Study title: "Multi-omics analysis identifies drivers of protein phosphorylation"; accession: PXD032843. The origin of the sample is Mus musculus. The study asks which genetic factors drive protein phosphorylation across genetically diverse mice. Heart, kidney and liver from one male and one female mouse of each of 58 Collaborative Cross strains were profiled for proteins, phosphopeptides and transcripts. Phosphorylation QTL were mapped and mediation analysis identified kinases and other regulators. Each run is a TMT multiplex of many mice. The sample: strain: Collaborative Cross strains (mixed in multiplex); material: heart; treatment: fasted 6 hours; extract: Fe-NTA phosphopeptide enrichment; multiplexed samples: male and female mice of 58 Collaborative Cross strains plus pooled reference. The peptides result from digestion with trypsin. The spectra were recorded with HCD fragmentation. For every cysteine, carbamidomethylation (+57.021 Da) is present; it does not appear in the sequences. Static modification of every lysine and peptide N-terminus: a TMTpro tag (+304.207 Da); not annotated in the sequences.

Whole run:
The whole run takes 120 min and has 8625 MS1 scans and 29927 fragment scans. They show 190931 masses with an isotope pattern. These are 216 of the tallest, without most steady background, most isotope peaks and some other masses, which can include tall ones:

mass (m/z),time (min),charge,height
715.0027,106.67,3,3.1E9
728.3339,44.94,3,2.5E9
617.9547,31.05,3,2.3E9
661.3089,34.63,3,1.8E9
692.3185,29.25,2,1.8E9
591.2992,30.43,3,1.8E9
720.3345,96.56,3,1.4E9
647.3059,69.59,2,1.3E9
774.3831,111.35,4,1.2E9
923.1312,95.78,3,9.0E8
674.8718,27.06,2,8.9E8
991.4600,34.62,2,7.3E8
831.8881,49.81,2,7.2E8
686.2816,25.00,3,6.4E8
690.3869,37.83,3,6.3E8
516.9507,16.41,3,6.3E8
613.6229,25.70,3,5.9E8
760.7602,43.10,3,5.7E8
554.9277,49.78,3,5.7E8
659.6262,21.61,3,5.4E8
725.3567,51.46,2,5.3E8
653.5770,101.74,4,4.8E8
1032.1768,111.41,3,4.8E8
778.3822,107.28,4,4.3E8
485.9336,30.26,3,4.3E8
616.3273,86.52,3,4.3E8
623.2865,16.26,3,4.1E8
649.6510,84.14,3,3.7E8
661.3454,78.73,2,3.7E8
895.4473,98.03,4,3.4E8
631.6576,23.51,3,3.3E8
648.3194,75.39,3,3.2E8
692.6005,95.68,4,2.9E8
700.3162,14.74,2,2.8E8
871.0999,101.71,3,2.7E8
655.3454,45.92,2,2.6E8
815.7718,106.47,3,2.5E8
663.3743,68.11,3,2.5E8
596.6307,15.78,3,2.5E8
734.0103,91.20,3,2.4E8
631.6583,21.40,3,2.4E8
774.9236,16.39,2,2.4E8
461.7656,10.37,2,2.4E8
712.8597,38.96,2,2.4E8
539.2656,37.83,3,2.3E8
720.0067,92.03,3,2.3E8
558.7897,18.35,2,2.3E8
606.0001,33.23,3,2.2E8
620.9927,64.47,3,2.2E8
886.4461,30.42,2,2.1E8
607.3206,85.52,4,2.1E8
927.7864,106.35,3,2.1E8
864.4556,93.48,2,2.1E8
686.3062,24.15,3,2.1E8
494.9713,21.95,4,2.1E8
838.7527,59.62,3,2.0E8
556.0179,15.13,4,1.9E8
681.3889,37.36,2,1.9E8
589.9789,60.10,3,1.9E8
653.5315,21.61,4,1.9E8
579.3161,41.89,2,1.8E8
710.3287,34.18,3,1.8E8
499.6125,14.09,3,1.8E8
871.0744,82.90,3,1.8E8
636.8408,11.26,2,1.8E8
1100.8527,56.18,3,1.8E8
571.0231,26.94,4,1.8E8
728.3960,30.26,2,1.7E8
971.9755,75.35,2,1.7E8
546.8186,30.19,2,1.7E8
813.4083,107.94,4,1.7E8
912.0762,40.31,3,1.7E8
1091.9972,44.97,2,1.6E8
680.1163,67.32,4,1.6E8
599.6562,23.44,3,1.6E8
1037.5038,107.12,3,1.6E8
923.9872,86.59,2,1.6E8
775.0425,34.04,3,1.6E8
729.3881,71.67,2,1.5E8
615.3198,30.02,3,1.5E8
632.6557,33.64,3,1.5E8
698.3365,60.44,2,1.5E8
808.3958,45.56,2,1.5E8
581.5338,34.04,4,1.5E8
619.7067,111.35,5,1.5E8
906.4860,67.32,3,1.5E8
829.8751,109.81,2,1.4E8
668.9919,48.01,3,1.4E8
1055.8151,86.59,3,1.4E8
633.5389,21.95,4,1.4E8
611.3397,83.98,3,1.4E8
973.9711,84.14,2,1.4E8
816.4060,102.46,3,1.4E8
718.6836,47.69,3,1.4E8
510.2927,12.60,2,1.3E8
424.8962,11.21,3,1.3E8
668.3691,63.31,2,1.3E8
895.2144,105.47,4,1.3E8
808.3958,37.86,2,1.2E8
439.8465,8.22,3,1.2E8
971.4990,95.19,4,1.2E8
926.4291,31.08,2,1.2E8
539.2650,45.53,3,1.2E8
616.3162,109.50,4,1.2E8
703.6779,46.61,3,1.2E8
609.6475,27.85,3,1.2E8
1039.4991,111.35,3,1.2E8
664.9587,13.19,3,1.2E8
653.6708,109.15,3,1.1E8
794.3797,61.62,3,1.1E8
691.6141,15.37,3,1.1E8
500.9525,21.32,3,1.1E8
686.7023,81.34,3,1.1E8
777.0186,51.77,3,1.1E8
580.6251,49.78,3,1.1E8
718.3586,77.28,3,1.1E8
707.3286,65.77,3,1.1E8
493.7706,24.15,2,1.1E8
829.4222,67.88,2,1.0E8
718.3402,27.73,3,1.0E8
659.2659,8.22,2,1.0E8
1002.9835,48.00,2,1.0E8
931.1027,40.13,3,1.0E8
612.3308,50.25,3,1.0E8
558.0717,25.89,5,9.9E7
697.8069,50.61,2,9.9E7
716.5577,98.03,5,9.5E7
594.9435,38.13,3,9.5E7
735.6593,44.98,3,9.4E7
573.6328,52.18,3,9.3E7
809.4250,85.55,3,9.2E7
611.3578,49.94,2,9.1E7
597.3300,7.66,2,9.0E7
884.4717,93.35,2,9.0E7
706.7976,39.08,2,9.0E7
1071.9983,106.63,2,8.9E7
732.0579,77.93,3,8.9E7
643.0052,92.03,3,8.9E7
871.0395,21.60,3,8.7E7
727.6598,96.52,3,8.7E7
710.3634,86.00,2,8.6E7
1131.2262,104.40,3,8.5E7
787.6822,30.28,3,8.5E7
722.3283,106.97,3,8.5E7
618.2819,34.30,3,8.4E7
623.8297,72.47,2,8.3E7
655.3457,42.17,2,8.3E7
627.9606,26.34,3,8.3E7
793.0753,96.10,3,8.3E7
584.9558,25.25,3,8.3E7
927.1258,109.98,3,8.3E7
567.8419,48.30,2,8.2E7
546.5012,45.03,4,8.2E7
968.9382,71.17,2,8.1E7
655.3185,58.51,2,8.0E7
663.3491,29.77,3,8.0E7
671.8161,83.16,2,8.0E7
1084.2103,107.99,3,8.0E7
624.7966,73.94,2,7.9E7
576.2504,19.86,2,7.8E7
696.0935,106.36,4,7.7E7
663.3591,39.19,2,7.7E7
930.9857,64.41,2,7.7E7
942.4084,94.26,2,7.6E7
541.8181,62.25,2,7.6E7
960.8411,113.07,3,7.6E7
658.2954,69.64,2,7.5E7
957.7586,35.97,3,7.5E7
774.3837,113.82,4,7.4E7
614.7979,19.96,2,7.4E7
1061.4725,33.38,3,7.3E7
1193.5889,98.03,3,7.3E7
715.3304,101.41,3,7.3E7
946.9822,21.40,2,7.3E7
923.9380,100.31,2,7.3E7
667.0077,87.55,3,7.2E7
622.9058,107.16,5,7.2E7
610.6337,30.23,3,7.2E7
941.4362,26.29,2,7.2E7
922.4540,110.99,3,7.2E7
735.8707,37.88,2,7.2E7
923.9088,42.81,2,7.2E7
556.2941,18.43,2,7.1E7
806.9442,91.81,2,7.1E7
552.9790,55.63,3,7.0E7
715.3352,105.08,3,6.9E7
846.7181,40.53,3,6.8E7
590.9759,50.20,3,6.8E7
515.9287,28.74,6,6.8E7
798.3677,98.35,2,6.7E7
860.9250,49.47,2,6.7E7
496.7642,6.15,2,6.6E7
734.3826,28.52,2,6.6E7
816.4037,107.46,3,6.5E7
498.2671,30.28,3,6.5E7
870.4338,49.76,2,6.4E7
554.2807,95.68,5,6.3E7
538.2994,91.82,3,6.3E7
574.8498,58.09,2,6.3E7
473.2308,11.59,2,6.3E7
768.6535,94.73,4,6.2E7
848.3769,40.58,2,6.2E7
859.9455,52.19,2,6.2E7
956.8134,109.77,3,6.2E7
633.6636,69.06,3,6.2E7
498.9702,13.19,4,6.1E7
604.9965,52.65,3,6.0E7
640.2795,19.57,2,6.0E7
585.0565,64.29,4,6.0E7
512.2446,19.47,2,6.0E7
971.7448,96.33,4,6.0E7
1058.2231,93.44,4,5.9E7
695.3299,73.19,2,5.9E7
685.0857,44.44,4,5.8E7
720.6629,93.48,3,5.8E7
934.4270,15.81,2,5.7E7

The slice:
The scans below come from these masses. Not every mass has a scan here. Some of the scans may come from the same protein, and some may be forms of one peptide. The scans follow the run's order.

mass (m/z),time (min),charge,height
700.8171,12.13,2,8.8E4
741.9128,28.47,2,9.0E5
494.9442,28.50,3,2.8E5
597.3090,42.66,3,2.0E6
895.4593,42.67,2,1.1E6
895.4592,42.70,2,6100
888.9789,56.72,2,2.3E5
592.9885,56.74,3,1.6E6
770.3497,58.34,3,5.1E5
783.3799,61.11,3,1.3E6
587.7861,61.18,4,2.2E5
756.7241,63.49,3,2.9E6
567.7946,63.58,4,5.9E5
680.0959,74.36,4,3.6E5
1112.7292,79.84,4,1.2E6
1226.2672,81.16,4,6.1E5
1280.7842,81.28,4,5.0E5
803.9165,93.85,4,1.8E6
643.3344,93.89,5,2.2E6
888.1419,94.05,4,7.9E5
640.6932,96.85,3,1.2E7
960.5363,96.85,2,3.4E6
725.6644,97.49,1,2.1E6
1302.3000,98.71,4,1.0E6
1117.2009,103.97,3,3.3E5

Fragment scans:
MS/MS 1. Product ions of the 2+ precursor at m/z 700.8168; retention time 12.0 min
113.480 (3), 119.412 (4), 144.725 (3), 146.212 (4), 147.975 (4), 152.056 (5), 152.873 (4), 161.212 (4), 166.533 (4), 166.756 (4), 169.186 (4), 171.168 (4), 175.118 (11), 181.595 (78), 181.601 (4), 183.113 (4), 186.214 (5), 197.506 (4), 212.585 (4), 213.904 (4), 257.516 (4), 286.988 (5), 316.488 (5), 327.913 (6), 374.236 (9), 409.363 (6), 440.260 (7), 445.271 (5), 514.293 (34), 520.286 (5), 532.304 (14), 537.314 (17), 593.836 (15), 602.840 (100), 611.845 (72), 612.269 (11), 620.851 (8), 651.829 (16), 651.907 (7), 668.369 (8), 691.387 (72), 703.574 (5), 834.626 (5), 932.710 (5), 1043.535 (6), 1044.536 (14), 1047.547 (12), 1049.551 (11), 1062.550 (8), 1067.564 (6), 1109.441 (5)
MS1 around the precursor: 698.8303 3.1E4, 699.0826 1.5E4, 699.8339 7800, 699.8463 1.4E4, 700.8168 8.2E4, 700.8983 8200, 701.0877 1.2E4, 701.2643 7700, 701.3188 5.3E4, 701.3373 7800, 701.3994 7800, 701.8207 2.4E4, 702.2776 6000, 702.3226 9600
Call: S[Phospho]AS[Phospho]PGPPPAR (confidence 99%)
Assigned peaks: y7 at 691.387; y5 at 537.314; precursor-H3PO4²⁺ at 651.829; b3-H3PO4 at 612.269; y1 at 175.118; y4 at 440.260; y5-NH3 at 520.286; b2-H3PO4 at 445.271

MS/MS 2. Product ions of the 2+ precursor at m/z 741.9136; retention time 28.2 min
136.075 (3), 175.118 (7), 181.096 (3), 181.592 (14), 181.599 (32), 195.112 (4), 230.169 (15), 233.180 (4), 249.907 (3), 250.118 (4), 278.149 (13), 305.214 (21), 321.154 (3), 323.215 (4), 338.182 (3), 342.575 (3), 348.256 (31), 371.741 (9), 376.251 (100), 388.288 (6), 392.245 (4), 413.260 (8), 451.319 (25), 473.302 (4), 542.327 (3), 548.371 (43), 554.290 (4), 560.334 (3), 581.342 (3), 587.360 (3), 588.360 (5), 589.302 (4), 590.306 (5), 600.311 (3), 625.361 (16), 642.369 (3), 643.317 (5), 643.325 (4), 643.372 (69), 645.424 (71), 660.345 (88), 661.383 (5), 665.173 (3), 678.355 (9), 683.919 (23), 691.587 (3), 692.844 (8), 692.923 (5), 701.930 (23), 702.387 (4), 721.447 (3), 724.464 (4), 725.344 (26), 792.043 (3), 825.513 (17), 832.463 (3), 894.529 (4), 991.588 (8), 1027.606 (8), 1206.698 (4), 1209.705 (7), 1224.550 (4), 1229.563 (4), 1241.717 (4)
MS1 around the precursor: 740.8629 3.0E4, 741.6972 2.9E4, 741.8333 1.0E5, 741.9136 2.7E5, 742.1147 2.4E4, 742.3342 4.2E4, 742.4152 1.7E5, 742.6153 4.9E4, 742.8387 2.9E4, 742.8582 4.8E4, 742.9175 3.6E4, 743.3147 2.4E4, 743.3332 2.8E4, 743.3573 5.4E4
Call: APST[Phospho]PPPK (confidence 99%)
Assigned peaks: b1 at 376.251; y3 at 645.424; b4-H3PO4 at 643.372; y2 at 548.371; a1 at 348.256; y1 at 451.319; cleaved tag at 305.214; y5-H3PO4 at 825.513; y4²⁺ at 371.741; y5-H3PO4²⁺ at 413.260; precursor-H3PO4²⁺ at 692.923; y4-H2O at 724.464; y7²⁺ at 554.290; int PP at 195.112; b2 at 473.302; b3 at 560.334; b3-H2O at 542.327

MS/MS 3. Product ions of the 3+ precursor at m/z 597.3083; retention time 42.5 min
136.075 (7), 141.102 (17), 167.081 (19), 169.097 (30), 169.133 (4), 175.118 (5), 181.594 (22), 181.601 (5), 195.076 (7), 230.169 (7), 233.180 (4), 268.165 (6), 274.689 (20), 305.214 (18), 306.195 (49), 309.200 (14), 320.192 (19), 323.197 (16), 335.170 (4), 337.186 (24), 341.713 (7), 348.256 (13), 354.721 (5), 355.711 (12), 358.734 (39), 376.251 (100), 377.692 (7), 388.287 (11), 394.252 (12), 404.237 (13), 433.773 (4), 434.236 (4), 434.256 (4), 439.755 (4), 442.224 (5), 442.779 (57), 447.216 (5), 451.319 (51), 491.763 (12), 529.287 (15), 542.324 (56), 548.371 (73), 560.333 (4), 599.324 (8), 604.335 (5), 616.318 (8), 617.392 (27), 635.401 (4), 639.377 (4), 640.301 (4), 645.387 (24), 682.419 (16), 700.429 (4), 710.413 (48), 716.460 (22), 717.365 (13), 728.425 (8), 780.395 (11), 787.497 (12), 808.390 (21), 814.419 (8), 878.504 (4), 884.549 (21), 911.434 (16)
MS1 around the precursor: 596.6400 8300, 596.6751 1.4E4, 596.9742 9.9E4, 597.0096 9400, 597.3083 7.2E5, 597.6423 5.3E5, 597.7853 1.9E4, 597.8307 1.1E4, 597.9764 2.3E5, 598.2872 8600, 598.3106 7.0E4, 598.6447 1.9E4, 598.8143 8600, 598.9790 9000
Call: APS[Phospho]PAPAVS[Phospho]PK (confidence 99%)
Assigned peaks: b1 at 376.251; y2 at 548.371; y6-H3PO4²⁺ at 442.779; b3-H3PO4 at 542.324; y1 at 451.319; b5-H3PO4 at 710.413; y4-H3PO4²⁺ at 358.734; int PA at 169.097; y3-H3PO4 at 617.392; int PAPA at 337.186; y4-H3PO4 at 716.460; y6-H3PO4 at 884.549; b5 at 808.390; y2²⁺ at 274.689; cleaved tag at 305.214; int PA-CO at 141.102; y3-H3PO4²⁺ at 309.200; a1 at 348.256; y6²⁺ at 491.763; y5-H3PO4²⁺ at 394.252; y5-H3PO4 at 787.497; a5 at 780.395; int PAV at 268.165; b3 at 640.301; b7-H3PO4 at 878.504; b4-H3PO4 at 639.377; y5-H2O²⁺ at 434.236

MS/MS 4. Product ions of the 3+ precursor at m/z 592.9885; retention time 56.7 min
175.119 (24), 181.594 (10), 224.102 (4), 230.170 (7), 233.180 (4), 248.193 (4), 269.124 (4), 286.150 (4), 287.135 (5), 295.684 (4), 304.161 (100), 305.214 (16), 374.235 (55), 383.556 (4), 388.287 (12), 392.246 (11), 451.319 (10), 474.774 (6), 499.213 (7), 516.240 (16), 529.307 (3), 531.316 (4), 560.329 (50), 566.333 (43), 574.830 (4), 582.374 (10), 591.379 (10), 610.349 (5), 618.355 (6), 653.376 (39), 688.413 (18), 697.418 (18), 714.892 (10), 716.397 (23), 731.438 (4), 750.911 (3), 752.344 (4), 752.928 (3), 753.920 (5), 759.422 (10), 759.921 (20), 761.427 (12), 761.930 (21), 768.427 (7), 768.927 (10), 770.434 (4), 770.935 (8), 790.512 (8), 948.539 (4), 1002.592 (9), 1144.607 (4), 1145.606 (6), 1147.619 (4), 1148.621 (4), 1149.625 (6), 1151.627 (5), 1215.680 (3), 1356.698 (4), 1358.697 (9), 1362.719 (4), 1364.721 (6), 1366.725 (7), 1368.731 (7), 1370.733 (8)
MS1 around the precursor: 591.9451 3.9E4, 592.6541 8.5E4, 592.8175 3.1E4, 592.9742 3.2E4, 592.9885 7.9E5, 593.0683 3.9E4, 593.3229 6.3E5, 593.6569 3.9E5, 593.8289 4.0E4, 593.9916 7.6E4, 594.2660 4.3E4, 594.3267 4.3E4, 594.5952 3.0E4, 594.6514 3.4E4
Call: S[Phospho]PFLKPDER (confidence 99%)
Assigned peaks: y2 at 304.161; precursor-H3PO4³⁺ at 560.329; y8²⁺ at 653.376; y1 at 175.119; b7-H3PO4²⁺ at 688.413; y4 at 516.240; cleaved tag at 305.214; b5-H3PO4²⁺ at 582.374; int PFLKPD at 1002.592; int PFLK at 790.512; y4-NH3 at 499.213; y5²⁺ at 474.774; b3-H3PO4 at 618.355; y2-NH3 at 287.135; y2-H2O at 286.150; y6²⁺ at 531.316; y5 at 948.539; b4-H3PO4 at 731.438; b8-H3PO4²⁺ at 752.928

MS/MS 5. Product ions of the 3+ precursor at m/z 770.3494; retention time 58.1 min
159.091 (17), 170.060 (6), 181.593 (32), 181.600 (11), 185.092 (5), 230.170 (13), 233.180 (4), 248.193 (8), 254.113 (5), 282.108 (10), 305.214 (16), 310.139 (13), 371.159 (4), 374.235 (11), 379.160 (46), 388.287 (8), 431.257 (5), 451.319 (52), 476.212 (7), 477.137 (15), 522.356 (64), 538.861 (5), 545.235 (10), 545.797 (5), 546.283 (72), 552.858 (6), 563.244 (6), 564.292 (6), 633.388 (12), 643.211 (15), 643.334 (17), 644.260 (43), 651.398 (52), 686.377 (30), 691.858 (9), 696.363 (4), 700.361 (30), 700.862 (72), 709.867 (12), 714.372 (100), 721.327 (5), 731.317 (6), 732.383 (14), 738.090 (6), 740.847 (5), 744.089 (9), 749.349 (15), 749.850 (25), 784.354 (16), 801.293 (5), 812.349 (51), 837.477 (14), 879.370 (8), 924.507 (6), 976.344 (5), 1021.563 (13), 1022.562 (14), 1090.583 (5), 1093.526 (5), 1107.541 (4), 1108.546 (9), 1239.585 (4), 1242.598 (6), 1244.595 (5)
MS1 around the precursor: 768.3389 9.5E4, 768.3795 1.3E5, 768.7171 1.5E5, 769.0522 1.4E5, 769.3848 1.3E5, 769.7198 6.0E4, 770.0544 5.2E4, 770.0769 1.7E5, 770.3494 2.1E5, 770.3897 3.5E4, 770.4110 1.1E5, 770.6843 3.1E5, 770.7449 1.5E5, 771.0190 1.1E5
Call: S[Phospho]GDPAPPDS[Phospho]PSWEAK (confidence 99%)
Assigned peaks: b5-H3PO4 at 714.372; b3-H3PO4 at 546.283; y2 at 522.356; y1 at 451.319; y3 at 651.398; b5 at 812.349; b3 at 644.260; y10-H3PO4²⁺ at 700.361; y10²⁺ M+1 at 749.850; W immonium at 159.091; b4-H3PO4 at 643.334; a5 at 784.354; cleaved tag at 305.214; int PPDS[Phospho] at 477.137; y10²⁺ at 749.349; y6 M+1 at 1022.562; y4 at 837.477; int PPD at 310.139; y6 at 1021.563; y3-H2O at 633.388; y5 at 924.507; y7-H3PO4²⁺ at 545.797; int PS at 185.092; b2-H3PO4 at 431.257; y7-H3PO4 at 1090.583

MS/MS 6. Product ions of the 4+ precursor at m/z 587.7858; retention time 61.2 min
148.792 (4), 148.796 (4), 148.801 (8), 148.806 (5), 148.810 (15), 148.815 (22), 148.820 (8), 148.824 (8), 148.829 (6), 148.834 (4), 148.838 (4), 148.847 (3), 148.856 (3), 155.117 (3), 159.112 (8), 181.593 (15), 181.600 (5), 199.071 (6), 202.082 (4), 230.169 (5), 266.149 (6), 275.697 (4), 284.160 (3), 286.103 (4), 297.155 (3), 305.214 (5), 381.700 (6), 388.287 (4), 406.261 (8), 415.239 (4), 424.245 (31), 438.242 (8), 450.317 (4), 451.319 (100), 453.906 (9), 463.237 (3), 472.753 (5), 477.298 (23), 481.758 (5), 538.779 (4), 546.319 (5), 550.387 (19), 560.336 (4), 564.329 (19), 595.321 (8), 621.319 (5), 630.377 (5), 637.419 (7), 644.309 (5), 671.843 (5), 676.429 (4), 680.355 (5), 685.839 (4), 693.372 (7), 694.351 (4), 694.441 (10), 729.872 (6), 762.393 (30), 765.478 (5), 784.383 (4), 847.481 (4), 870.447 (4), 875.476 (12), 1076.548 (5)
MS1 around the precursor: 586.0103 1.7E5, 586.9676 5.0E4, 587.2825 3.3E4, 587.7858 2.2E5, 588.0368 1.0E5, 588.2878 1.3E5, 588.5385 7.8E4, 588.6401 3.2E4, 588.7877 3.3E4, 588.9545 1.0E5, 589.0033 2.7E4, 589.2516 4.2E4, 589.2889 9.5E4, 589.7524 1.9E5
Call: TASES[Phospho]ISNLS[Phospho]EAGSVK (confidence 98%)
Assigned peaks: y1 at 451.319; b5-H3PO4 at 762.393; b2 at 477.298; y2 at 550.387; b3 at 564.329; b6-H3PO4 at 875.476; y4 at 694.441; b1 at 406.261; b4 at 693.372; y3 at 637.419; y5 at 765.478; cleaved tag at 305.214; b3-H2O at 546.319; b8-H3PO4 at 1076.548; y4-H2O at 676.429; y2²⁺ at 275.697; int SN at 202.082

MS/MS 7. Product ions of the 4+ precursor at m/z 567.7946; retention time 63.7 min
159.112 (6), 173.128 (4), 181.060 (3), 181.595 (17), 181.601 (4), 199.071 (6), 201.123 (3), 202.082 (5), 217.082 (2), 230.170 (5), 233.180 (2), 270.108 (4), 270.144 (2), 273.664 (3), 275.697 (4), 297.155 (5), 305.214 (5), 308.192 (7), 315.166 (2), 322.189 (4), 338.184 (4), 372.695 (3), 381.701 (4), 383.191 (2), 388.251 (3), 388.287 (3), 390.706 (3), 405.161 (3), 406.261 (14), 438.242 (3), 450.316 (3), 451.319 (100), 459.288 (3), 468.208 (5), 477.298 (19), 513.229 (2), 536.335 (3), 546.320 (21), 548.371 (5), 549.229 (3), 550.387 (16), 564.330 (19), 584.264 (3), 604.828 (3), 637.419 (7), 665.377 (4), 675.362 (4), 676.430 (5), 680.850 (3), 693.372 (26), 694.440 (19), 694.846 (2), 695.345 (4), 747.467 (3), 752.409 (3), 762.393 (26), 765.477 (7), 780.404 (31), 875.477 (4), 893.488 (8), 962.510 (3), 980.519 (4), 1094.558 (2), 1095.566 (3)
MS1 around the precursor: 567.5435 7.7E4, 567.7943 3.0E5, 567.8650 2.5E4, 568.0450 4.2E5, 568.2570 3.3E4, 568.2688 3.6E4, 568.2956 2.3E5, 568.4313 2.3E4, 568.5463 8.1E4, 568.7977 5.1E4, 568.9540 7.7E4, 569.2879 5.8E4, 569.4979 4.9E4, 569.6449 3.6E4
Against scan 6, this peptide measures about 79.96 Da lighter. The peaks in common include that scan's b3, b4, y1, y2, y2²⁺, y3, y4 and y5.
Call: TASESISNLS[Phospho]EAGSVK (confidence 98%)
Assigned peaks: y1 at 451.319; b5 at 780.404; b4 at 693.372; b5-H2O at 762.393; b3-H2O at 546.320; b2 at 477.298; b3 at 564.330; y4 at 694.440; y2 at 550.387; b1 at 406.261; b6 at 893.488; y5 at 765.477; y3 at 637.419; int SE-H2O at 199.071; int SN at 202.082; y4-H2O at 676.430; int ISN-H2O at 297.155; cleaved tag at 305.214; y2²⁺ at 275.697; b6-H2O at 875.477; a4 at 665.377; b7 at 980.519; b4-H2O at 675.362; int SI-CO at 173.128; b2-H2O at 459.288; b7-H2O at 962.510; a3 at 536.335; a5 at 752.409; y5-H2O at 747.467; b8 M+1 at 1095.566; int SI at 201.123; int ISN at 315.166; int SE at 217.082; b8 at 1094.558

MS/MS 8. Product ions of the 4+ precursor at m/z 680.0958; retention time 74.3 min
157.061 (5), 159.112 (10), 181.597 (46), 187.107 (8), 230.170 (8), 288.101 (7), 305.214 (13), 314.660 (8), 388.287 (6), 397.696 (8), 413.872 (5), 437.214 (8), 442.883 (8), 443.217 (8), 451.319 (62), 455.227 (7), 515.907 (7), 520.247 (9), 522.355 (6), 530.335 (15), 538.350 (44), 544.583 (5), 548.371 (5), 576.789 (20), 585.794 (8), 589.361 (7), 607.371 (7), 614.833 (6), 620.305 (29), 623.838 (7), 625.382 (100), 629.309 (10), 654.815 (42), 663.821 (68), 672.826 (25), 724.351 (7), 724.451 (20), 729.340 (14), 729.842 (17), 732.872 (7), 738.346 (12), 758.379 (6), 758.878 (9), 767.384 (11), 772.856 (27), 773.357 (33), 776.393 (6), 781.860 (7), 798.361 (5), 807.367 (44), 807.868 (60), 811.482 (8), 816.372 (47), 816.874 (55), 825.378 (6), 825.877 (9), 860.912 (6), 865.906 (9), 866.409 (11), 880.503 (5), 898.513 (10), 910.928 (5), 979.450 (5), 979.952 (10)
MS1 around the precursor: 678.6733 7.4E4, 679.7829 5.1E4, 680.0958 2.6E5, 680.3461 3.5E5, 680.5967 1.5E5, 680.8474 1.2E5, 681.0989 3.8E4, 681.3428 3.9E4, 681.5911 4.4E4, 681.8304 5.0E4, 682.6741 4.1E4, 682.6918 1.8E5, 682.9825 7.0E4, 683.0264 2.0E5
Call: RS[Phospho]PSASSLSSMSSVASSVSSK (confidence 65%) or RSPSASS[Phospho]LSSMSSVASSVSSK (confidence 15%) or RSPSAS[Phospho]SLSSMSSVASSVSSK (confidence 10%) or RSPS[Phospho]ASSLSSMSSVASSVSSK (confidence 5%)
These differ only in where the modification sits.
Assigned peaks under the best match: y3 at 625.382; b10-H2O²⁺ at 663.821; y1 at 451.319; b13-H2O²⁺ M+1 at 816.874; b13-H2O²⁺ at 816.372; y2 at 538.350; b12-H2O²⁺ M+1 at 773.357; b9-H2O²⁺ at 620.305; b12-H2O²⁺ at 772.856; b10²⁺ at 672.826; y4 at 724.451; b8-H2O²⁺ at 576.789; b11-H2O²⁺ M+1 at 729.842; b2-H3PO4 at 530.335; b11-H2O²⁺ at 729.340; cleaved tag at 305.214; b11²⁺ at 738.346; b5-NH3 at 866.409; y6 at 898.513; int SV-CO at 159.112; b9²⁺ at 629.309; b13²⁺ M+1 at 825.877; b7-H2O²⁺ at 520.247; b14-H2O²⁺ at 865.906; b8²⁺ at 585.794; b4-H2O²⁺ at 397.696; b2²⁺ at 314.660; int SV at 187.107; y5 at 811.482; b10-H3PO4²⁺ at 623.838; b12-H3PO4²⁺ at 732.872; y3-H2O at 607.371; b12²⁺ at 781.860; b13²⁺ at 825.378; b13-H3PO4²⁺ at 776.393; y6-H2O at 880.503

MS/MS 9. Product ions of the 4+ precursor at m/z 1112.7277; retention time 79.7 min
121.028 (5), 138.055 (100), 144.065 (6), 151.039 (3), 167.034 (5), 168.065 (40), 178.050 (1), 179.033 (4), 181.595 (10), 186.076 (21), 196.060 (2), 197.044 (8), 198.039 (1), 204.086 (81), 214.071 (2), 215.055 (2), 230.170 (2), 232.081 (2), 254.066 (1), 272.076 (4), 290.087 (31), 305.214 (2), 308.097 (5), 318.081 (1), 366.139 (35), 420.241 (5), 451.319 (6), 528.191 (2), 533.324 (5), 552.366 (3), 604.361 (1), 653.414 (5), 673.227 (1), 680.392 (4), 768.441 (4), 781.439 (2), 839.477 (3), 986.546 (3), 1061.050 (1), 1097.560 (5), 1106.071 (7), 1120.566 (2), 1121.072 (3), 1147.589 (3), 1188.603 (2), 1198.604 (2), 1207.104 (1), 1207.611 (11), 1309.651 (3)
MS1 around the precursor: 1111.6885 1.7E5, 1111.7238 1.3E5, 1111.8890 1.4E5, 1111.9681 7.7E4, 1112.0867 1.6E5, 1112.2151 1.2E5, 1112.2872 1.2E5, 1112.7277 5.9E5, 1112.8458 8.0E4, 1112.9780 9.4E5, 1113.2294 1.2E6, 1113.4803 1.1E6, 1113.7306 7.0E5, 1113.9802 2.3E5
Call: unidentified

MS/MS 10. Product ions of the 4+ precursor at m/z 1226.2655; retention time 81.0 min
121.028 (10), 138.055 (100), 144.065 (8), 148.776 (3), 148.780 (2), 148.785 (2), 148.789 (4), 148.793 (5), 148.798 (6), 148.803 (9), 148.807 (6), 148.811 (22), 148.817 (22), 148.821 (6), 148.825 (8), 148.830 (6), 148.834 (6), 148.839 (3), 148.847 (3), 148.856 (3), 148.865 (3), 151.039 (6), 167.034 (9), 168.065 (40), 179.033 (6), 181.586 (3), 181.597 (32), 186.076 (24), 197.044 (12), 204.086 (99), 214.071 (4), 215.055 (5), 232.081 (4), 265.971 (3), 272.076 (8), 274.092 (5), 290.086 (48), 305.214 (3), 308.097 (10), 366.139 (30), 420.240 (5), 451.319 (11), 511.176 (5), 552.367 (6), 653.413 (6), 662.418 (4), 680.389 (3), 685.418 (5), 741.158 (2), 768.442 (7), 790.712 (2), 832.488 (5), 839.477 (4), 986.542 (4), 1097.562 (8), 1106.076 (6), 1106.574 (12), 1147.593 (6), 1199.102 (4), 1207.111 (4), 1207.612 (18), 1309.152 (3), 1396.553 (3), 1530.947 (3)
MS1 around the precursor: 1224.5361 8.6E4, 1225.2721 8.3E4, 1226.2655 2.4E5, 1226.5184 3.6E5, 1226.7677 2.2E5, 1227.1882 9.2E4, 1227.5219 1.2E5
Call: DLFTNQSDFADTTK carrying about 2691 Da of N-glycan of unsettled composition (confidence 90%)
Assigned peaks: HexNAc fragment oxonium at 138.055; HexNAc oxonium at 204.086; NeuGc-H2O oxonium at 290.086; HexNAc-2H2O oxonium at 168.065; HexHexNAc oxonium at 366.139; HexNAc-H2O oxonium at 186.076; Y0²⁺ M+1 at 1106.574; y1 at 451.319; NeuGc oxonium at 308.097; HexNAc fragment oxonium at 144.065; y4 at 768.442; Y0²⁺ at 1106.076; y3 at 653.413; y2 at 552.367; b1 at 420.240; NeuAc-H2O oxonium at 274.092; y5 at 839.477; y6 at 986.542; b3 at 680.389; cleaved tag at 305.214; Y2²⁺ at 1309.152

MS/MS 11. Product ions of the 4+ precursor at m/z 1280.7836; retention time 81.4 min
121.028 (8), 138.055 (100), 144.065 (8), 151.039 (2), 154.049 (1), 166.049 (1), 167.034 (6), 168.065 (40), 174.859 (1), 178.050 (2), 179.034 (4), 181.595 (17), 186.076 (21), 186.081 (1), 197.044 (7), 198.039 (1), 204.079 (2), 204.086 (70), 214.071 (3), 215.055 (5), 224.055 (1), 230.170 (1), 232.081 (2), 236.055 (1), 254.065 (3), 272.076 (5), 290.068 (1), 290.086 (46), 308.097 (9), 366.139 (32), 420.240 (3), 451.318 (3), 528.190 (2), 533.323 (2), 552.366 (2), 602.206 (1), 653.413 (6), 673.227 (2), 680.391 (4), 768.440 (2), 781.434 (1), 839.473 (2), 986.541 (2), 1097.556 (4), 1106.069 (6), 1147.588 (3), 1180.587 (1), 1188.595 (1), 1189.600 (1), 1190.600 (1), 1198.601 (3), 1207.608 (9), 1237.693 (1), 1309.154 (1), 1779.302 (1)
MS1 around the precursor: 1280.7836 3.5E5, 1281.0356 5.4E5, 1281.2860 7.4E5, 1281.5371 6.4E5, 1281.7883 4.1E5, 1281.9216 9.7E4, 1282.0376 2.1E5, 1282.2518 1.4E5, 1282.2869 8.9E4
Call: DLFTN[Glycan:HexNAc5Hex6NeuGc3]QSDFADTTK (confidence 90%)
Assigned peaks: HexNAc fragment oxonium at 138.055; HexNAc oxonium at 204.086; NeuGc-H2O oxonium at 290.086; HexNAc-2H2O oxonium at 168.065; HexHexNAc oxonium at 366.139; HexNAc-H2O oxonium at 186.076; NeuGc oxonium at 308.097; HexNAc fragment oxonium at 144.065; Y0²⁺ at 1106.069; y3 at 653.413; b3 at 680.391; y1 at 451.318; b1 at 420.240; y2 at 552.366; y4 at 768.440; y6 at 986.541; b2 at 533.323; Hex2HexNAc oxonium at 528.190; y5 at 839.473; b4 at 781.434; Y2²⁺ at 1309.154; y8 M+2 at 1190.600; y8 M+1 at 1189.600; y8 at 1188.595

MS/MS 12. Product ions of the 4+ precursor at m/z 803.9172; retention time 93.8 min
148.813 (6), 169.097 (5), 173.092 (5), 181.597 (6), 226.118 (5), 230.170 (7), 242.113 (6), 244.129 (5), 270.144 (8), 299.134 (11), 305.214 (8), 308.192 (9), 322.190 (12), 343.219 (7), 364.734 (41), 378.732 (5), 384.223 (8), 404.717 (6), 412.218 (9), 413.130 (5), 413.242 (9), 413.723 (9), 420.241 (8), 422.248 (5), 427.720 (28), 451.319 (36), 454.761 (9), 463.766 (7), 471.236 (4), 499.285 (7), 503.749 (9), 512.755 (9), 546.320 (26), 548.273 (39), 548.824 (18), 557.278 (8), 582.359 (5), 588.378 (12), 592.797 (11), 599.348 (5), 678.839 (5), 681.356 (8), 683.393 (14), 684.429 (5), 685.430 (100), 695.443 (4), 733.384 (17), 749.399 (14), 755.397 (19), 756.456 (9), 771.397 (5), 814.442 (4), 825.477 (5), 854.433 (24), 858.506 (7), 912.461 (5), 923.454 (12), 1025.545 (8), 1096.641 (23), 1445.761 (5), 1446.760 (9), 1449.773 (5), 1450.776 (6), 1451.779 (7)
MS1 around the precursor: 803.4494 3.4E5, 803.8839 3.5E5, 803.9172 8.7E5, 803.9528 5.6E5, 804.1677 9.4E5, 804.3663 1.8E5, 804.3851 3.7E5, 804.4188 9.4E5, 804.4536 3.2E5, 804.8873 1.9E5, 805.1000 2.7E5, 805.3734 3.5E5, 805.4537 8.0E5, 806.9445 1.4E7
Call: TAS[Phospho]PLSTAAATMVSSSPATPSNIPHK (confidence 85%) or T[Phospho]ASPLSTAAATMVSSSPATPSNIPHK (confidence 5%)
These differ only in where the modification sits.
Assigned peaks under the best match: y3 at 685.430; y1 at 451.319; b3-H3PO4 at 546.320; b5 at 854.433; y7 at 1096.641; y7²⁺ at 548.824; y10²⁺ at 683.393; y2 at 588.378; b6-H2O at 923.454; int PSN at 299.134; int PSNI at 412.218; b5-H3PO4 at 756.456; int PAT at 270.144; cleaved tag at 305.214; y3²⁺ at 343.219; y8²⁺ at 599.348; int TAA at 244.129; int TAA-H2O at 226.118

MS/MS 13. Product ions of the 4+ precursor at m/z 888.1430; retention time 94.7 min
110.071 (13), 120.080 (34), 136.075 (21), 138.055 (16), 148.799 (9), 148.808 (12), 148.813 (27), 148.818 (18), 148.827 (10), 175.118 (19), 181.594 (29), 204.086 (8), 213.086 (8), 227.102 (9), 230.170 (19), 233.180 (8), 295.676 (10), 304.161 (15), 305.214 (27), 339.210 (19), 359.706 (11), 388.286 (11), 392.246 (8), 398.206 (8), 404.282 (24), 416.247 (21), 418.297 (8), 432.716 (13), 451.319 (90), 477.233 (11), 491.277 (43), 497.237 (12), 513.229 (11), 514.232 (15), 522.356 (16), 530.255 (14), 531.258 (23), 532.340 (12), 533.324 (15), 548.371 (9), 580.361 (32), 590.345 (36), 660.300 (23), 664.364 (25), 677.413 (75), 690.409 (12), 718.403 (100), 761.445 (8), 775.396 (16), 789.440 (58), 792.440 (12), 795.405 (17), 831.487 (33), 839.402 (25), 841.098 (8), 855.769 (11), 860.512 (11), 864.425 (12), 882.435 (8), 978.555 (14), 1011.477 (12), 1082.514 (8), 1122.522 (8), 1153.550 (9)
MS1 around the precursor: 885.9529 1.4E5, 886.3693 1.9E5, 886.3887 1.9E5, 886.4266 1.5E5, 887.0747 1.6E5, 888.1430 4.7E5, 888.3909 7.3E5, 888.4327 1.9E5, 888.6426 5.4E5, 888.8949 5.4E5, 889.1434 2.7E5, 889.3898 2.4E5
Call: VEMMSEAALNGNGEDLNSYDS[Phospho]DDQEK (confidence 60%) or VEMMSEAALNGNGEDLNS[Phospho]YDSDDQEK (confidence 15%) or VEMMSEAALNGNGEDLNSY[Phospho]DSDDQEK (confidence 10%)
These differ only in where the modification sits.
Assigned peaks under the best match: y1 at 451.319; y2 at 580.361; cleaved tag at 305.214; b3 at 664.364; b1 at 404.282; Y immonium at 136.075; b4 at 795.405; b2 at 533.324; b5-H2O at 864.425; y3-H2O at 690.409; b6 at 1011.477; b8 at 1153.550; b5 at 882.435; b7 at 1082.514; y7-H3PO4 at 1122.522

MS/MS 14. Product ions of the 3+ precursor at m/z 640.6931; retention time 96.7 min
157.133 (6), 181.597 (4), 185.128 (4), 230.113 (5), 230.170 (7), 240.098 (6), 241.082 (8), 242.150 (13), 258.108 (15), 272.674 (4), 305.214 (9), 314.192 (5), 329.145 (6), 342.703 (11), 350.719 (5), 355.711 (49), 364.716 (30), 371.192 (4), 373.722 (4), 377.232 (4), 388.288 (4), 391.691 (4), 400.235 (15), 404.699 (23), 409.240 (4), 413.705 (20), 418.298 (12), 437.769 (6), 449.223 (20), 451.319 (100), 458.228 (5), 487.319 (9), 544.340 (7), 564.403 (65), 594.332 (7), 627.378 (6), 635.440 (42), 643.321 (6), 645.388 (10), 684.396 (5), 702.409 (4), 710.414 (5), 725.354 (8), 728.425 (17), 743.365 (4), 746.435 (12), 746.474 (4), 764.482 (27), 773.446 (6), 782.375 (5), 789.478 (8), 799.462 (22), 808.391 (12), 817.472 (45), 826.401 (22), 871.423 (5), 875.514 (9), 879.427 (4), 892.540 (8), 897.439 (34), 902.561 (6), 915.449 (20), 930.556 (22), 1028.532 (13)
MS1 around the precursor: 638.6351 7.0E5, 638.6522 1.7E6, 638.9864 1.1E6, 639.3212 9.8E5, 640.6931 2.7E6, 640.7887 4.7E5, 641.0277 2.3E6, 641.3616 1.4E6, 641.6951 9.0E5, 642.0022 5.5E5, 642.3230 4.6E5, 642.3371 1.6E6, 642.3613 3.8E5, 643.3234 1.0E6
Call: IS[Phospho]GTTALQEALK (confidence 99%)
Assigned peaks: y1 at 451.319; y2 at 564.403; b6-H3PO4 at 817.472; y3 at 635.440; b6-H2O at 897.439; y4 at 764.482; b5-H2O at 826.401; b7-H3PO4 at 930.556; b6 at 915.449; int QE at 258.108; int LQ at 242.150; b7 at 1028.532; b5-H3PO4 at 746.435; b1 at 418.298; b4-H3PO4 at 645.388; y5-NH3 at 875.514; cleaved tag at 305.214; b2-H3PO4 at 487.319; y5 at 892.540; b4-H2O at 725.354; b3-H3PO4 at 544.340; int AL-CO at 157.133; int QEA at 329.145; y5-H2O²⁺ at 437.769; int QE-H2O at 240.098; int QE-CO at 230.113; int LQE at 371.192; y4-H2O at 746.474; b4 at 743.365; int AL at 185.128

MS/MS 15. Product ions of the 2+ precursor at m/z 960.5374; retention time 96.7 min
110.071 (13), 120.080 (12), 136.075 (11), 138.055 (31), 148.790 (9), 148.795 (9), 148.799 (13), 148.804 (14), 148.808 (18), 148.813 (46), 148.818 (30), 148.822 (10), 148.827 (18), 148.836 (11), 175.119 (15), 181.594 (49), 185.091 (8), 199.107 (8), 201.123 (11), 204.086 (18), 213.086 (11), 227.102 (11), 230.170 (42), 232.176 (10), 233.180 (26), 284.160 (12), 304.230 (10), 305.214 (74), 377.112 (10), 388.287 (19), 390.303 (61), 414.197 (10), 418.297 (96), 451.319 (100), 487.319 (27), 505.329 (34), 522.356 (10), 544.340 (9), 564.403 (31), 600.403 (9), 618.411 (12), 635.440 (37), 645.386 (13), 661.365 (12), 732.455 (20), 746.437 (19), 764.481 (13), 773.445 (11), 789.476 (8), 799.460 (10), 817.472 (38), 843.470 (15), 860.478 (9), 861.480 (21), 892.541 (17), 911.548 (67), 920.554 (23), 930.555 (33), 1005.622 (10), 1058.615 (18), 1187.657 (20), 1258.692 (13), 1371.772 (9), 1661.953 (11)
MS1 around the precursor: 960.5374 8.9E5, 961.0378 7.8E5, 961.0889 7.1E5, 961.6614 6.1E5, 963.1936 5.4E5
The same neutral mass as scan 14, at another charge and at about the same time. A modification may sit on another residue here, which would move the fragments between the two sites. Recurring here: scan 14's b1, y1, y2, y3, y4 and y5.
Call: ISGT[Phospho]TALQEALK (confidence 60%) or ISGTT[Phospho]ALQEALK (confidence 30%) or IS[Phospho]GTTALQEALK (confidence 10%)
These differ only in where the modification sits.
Assigned peaks under the best match: y1 at 451.319; b1 at 418.297; cleaved tag at 305.214; precursor-H3PO4²⁺ at 911.548; a1 at 390.303; b6-H3PO4 at 817.472; y3 at 635.440; b2 at 505.329; b7-H3PO4 at 930.555; y2 at 564.403; b2-H2O at 487.319; b9-H3PO4 at 1187.657; b5-H3PO4 at 746.437; b8-H3PO4 at 1058.615; y5 at 892.541; b10-H3PO4 at 1258.692; b4-H3PO4 at 645.386; y4 at 764.481; y3-NH3 at 618.411; y6 at 1005.622; b11-H3PO4 at 1371.772; b3-H2O at 544.340

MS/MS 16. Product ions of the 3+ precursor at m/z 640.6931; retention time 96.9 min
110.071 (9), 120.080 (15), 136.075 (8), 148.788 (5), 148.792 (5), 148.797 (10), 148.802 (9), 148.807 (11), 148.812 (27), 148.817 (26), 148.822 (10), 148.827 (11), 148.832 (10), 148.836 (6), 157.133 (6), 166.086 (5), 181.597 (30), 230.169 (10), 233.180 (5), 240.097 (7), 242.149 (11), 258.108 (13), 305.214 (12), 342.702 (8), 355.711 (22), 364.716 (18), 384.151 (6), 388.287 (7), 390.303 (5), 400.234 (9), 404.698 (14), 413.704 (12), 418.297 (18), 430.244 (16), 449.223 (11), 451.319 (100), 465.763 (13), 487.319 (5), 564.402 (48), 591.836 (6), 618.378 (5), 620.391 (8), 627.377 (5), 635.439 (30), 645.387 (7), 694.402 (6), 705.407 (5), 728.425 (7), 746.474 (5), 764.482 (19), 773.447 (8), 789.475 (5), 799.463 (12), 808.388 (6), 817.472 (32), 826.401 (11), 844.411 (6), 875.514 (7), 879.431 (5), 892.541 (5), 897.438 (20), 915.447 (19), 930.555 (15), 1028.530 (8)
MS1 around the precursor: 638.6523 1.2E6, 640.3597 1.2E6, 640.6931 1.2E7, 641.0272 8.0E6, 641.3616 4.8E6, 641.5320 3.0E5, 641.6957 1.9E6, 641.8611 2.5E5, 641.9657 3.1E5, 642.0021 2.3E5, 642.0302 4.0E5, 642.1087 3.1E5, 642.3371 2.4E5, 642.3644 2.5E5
The same precursor as scan 14 and at about the same time. Recurring here: scan 14's b1, b6, b7, y1, y2, y3, y4 and y5.
Call: IS[Phospho]GTTALQEALK (confidence 80%) or ISGT[Phospho]TALQEALK (confidence 15%)
These differ only in where the modification sits.
Assigned peaks under the best match: y1 at 451.319; y2 at 564.402; b6-H3PO4 at 817.472; y3 at 635.439; b6-H2O at 897.438; b6 at 915.447; y4 at 764.482; b1 at 418.297; b7-H3PO4 at 930.555; int QE at 258.108; cleaved tag at 305.214; b5-H2O at 826.401; int LQ at 242.149; b7 at 1028.530; int QE-H2O at 240.097; y5-NH3 at 875.514; b4-H3PO4 at 645.387; b5 at 844.411; a1 at 390.303; b2-H3PO4 at 487.319; y5 at 892.541; y4-H2O at 746.474

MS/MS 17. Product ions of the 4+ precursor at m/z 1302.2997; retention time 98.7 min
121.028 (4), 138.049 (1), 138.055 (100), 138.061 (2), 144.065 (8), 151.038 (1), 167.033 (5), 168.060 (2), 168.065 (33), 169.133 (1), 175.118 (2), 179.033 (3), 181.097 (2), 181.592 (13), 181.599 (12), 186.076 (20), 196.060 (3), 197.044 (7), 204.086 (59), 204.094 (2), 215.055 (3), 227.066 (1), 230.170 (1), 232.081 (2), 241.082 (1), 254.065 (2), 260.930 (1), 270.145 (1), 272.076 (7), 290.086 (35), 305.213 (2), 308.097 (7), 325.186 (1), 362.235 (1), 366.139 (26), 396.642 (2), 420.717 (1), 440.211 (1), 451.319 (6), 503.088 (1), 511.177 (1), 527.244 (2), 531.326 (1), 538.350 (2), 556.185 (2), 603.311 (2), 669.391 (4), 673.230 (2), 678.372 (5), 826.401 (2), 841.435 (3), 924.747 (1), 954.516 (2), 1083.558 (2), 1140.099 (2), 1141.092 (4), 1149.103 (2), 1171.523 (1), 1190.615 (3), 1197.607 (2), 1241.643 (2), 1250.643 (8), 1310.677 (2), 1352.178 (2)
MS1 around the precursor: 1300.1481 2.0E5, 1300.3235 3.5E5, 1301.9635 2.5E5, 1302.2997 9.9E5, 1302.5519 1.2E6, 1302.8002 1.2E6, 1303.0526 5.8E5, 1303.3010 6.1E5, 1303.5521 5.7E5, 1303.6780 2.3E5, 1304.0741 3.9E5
Call: GSTQYLENLGFN[Glycan:HexNAc5Hex6NeuGc3]MSK (confidence 90%)
Assigned peaks: HexNAc fragment oxonium at 138.055; HexNAc oxonium at 204.086; NeuGc-H2O oxonium at 290.086; HexNAc-2H2O oxonium at 168.065; HexHexNAc oxonium at 366.139; HexNAc-H2O oxonium at 186.076; Y1²⁺ at 1250.643; HexNAc fragment oxonium at 144.065; NeuGc oxonium at 308.097; y1 at 451.319; b4 at 678.372; y3 at 669.391; b5 at 841.435; b8 at 1197.607; Y0²⁺ at 1149.103; b9 at 1310.677; cleaved tag at 305.213; b6 at 954.516; y2 at 538.350; Y2²⁺ at 1352.178; b7 at 1083.558; b1 at 362.235

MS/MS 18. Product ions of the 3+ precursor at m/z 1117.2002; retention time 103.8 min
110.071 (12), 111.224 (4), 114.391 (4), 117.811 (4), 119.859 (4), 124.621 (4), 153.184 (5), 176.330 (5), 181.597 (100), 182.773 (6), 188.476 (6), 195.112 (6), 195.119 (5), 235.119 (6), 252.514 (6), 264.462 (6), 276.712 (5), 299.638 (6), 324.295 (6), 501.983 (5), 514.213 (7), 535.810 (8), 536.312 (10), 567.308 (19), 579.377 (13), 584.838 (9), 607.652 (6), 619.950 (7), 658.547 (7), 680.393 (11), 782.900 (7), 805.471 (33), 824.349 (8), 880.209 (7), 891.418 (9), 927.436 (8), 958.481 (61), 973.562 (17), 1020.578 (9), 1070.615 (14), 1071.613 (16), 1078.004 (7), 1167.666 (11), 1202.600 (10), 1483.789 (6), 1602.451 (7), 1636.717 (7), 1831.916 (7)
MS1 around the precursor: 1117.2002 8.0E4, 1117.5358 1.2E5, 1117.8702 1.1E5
Call: FDIYDPFHPTDEAYS[Phospho]PPPAPEQK (confidence 80%) or FDIYDPFHPTDEAY[Phospho]SPPPAPEQK (confidence 5%)
These differ only in where the modification sits.
Assigned peaks under the best match: b5 at 958.481; y4 at 805.471; b2 at 567.308; y6 at 973.562; y7 M+1 at 1071.613; y7 at 1070.615; y2 at 579.377; H immonium at 110.071; y8 at 1167.666; b3 at 680.393; b7 at 1202.600; b12²⁺ at 891.418; y7²⁺ at 535.810; int PTDEA at 514.213

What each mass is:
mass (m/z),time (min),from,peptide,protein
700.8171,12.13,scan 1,S[Phospho]AS[Phospho]PGPPPAR,Scaf1
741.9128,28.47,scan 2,APST[Phospho]PPPK,Scaf1
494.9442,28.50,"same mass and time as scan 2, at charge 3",APST[Phospho]PPPK,Scaf1
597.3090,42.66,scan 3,APS[Phospho]PAPAVS[Phospho]PK,Scaf1
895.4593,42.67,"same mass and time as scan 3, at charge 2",APS[Phospho]PAPAVS[Phospho]PK,Scaf1
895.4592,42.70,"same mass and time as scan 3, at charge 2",APS[Phospho]PAPAVS[Phospho]PK,Scaf1
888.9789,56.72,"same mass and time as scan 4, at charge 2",S[Phospho]PFLKPDER,Scaf1
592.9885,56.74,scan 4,S[Phospho]PFLKPDER,Scaf1
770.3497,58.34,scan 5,S[Phospho]GDPAPPDS[Phospho]PSWEAK,Scaf1
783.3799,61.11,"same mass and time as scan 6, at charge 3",TASES[Phospho]ISNLS[Phospho]EAGSVK,Clip1
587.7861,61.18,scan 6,TASES[Phospho]ISNLS[Phospho]EAGSVK,Clip1
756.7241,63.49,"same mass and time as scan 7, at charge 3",TASESISNLS[Phospho]EAGSVK,Clip1
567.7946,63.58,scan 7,TASESISNLS[Phospho]EAGSVK,Clip1
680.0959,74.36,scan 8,RS[Phospho]PSASSLSSMSSVASSVSSK (site uncertain),Clip1
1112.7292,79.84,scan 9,not assigned,-
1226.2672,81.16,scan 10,"DLFTNQSDFADTTK with an N-glycan of about 2691 Da, composition not settled",Serpina6
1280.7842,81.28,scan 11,DLFTN[Glycan:HexNAc5Hex6NeuGc3]QSDFADTTK,Serpina6
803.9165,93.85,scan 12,TAS[Phospho]PLSTAAATMVSSSPATPSNIPHK (site uncertain),Clip1
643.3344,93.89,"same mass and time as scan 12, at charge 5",TAS[Phospho]PLSTAAATMVSSSPATPSNIPHK (site uncertain),Clip1
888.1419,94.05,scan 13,VEMMSEAALNGNGEDLNSYDS[Phospho]DDQEK (site uncertain),Clip1
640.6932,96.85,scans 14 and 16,IS[Phospho]GTTALQEALK,Clip1 (or a close relative)
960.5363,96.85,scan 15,ISGT[Phospho]TALQEALK (site uncertain),Clip1 (or a close relative)
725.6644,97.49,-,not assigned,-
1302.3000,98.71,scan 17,GSTQYLENLGFN[Glycan:HexNAc5Hex6NeuGc3]MSK,Serpina6
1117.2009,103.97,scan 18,FDIYDPFHPTDEAYS[Phospho]PPPAPEQK (site uncertain),Scaf1

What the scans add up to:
- Scans 1, 2, 3, 4, 5 and 18: 6 peptides of Splicing factor, arginine/serine-rich 19 (Scaf1, Q5U4C3). These scans cover residues 226-248, 491-500, 510-524, 674-684, 821-829 and 920-927 of its 1256 residues.
- Scans 6, 7, 8, 12, 13, 14, 15 and 16: 5 peptides of CAP-Gly domain-containing linker protein 1 (Clip1, Q922J3). These scans cover residues 144-169, 190-205, 308-328, 346-357 and 1297-1322 of its 1391 residues. 1 of the peptides could also come from a close relative.
- Scans 10, 11 and 17: 2 peptides of Corticosteroid-binding globulin (Serpina6, Q06770). These scans cover residues 78-92 and 316-329 of its 397 residues.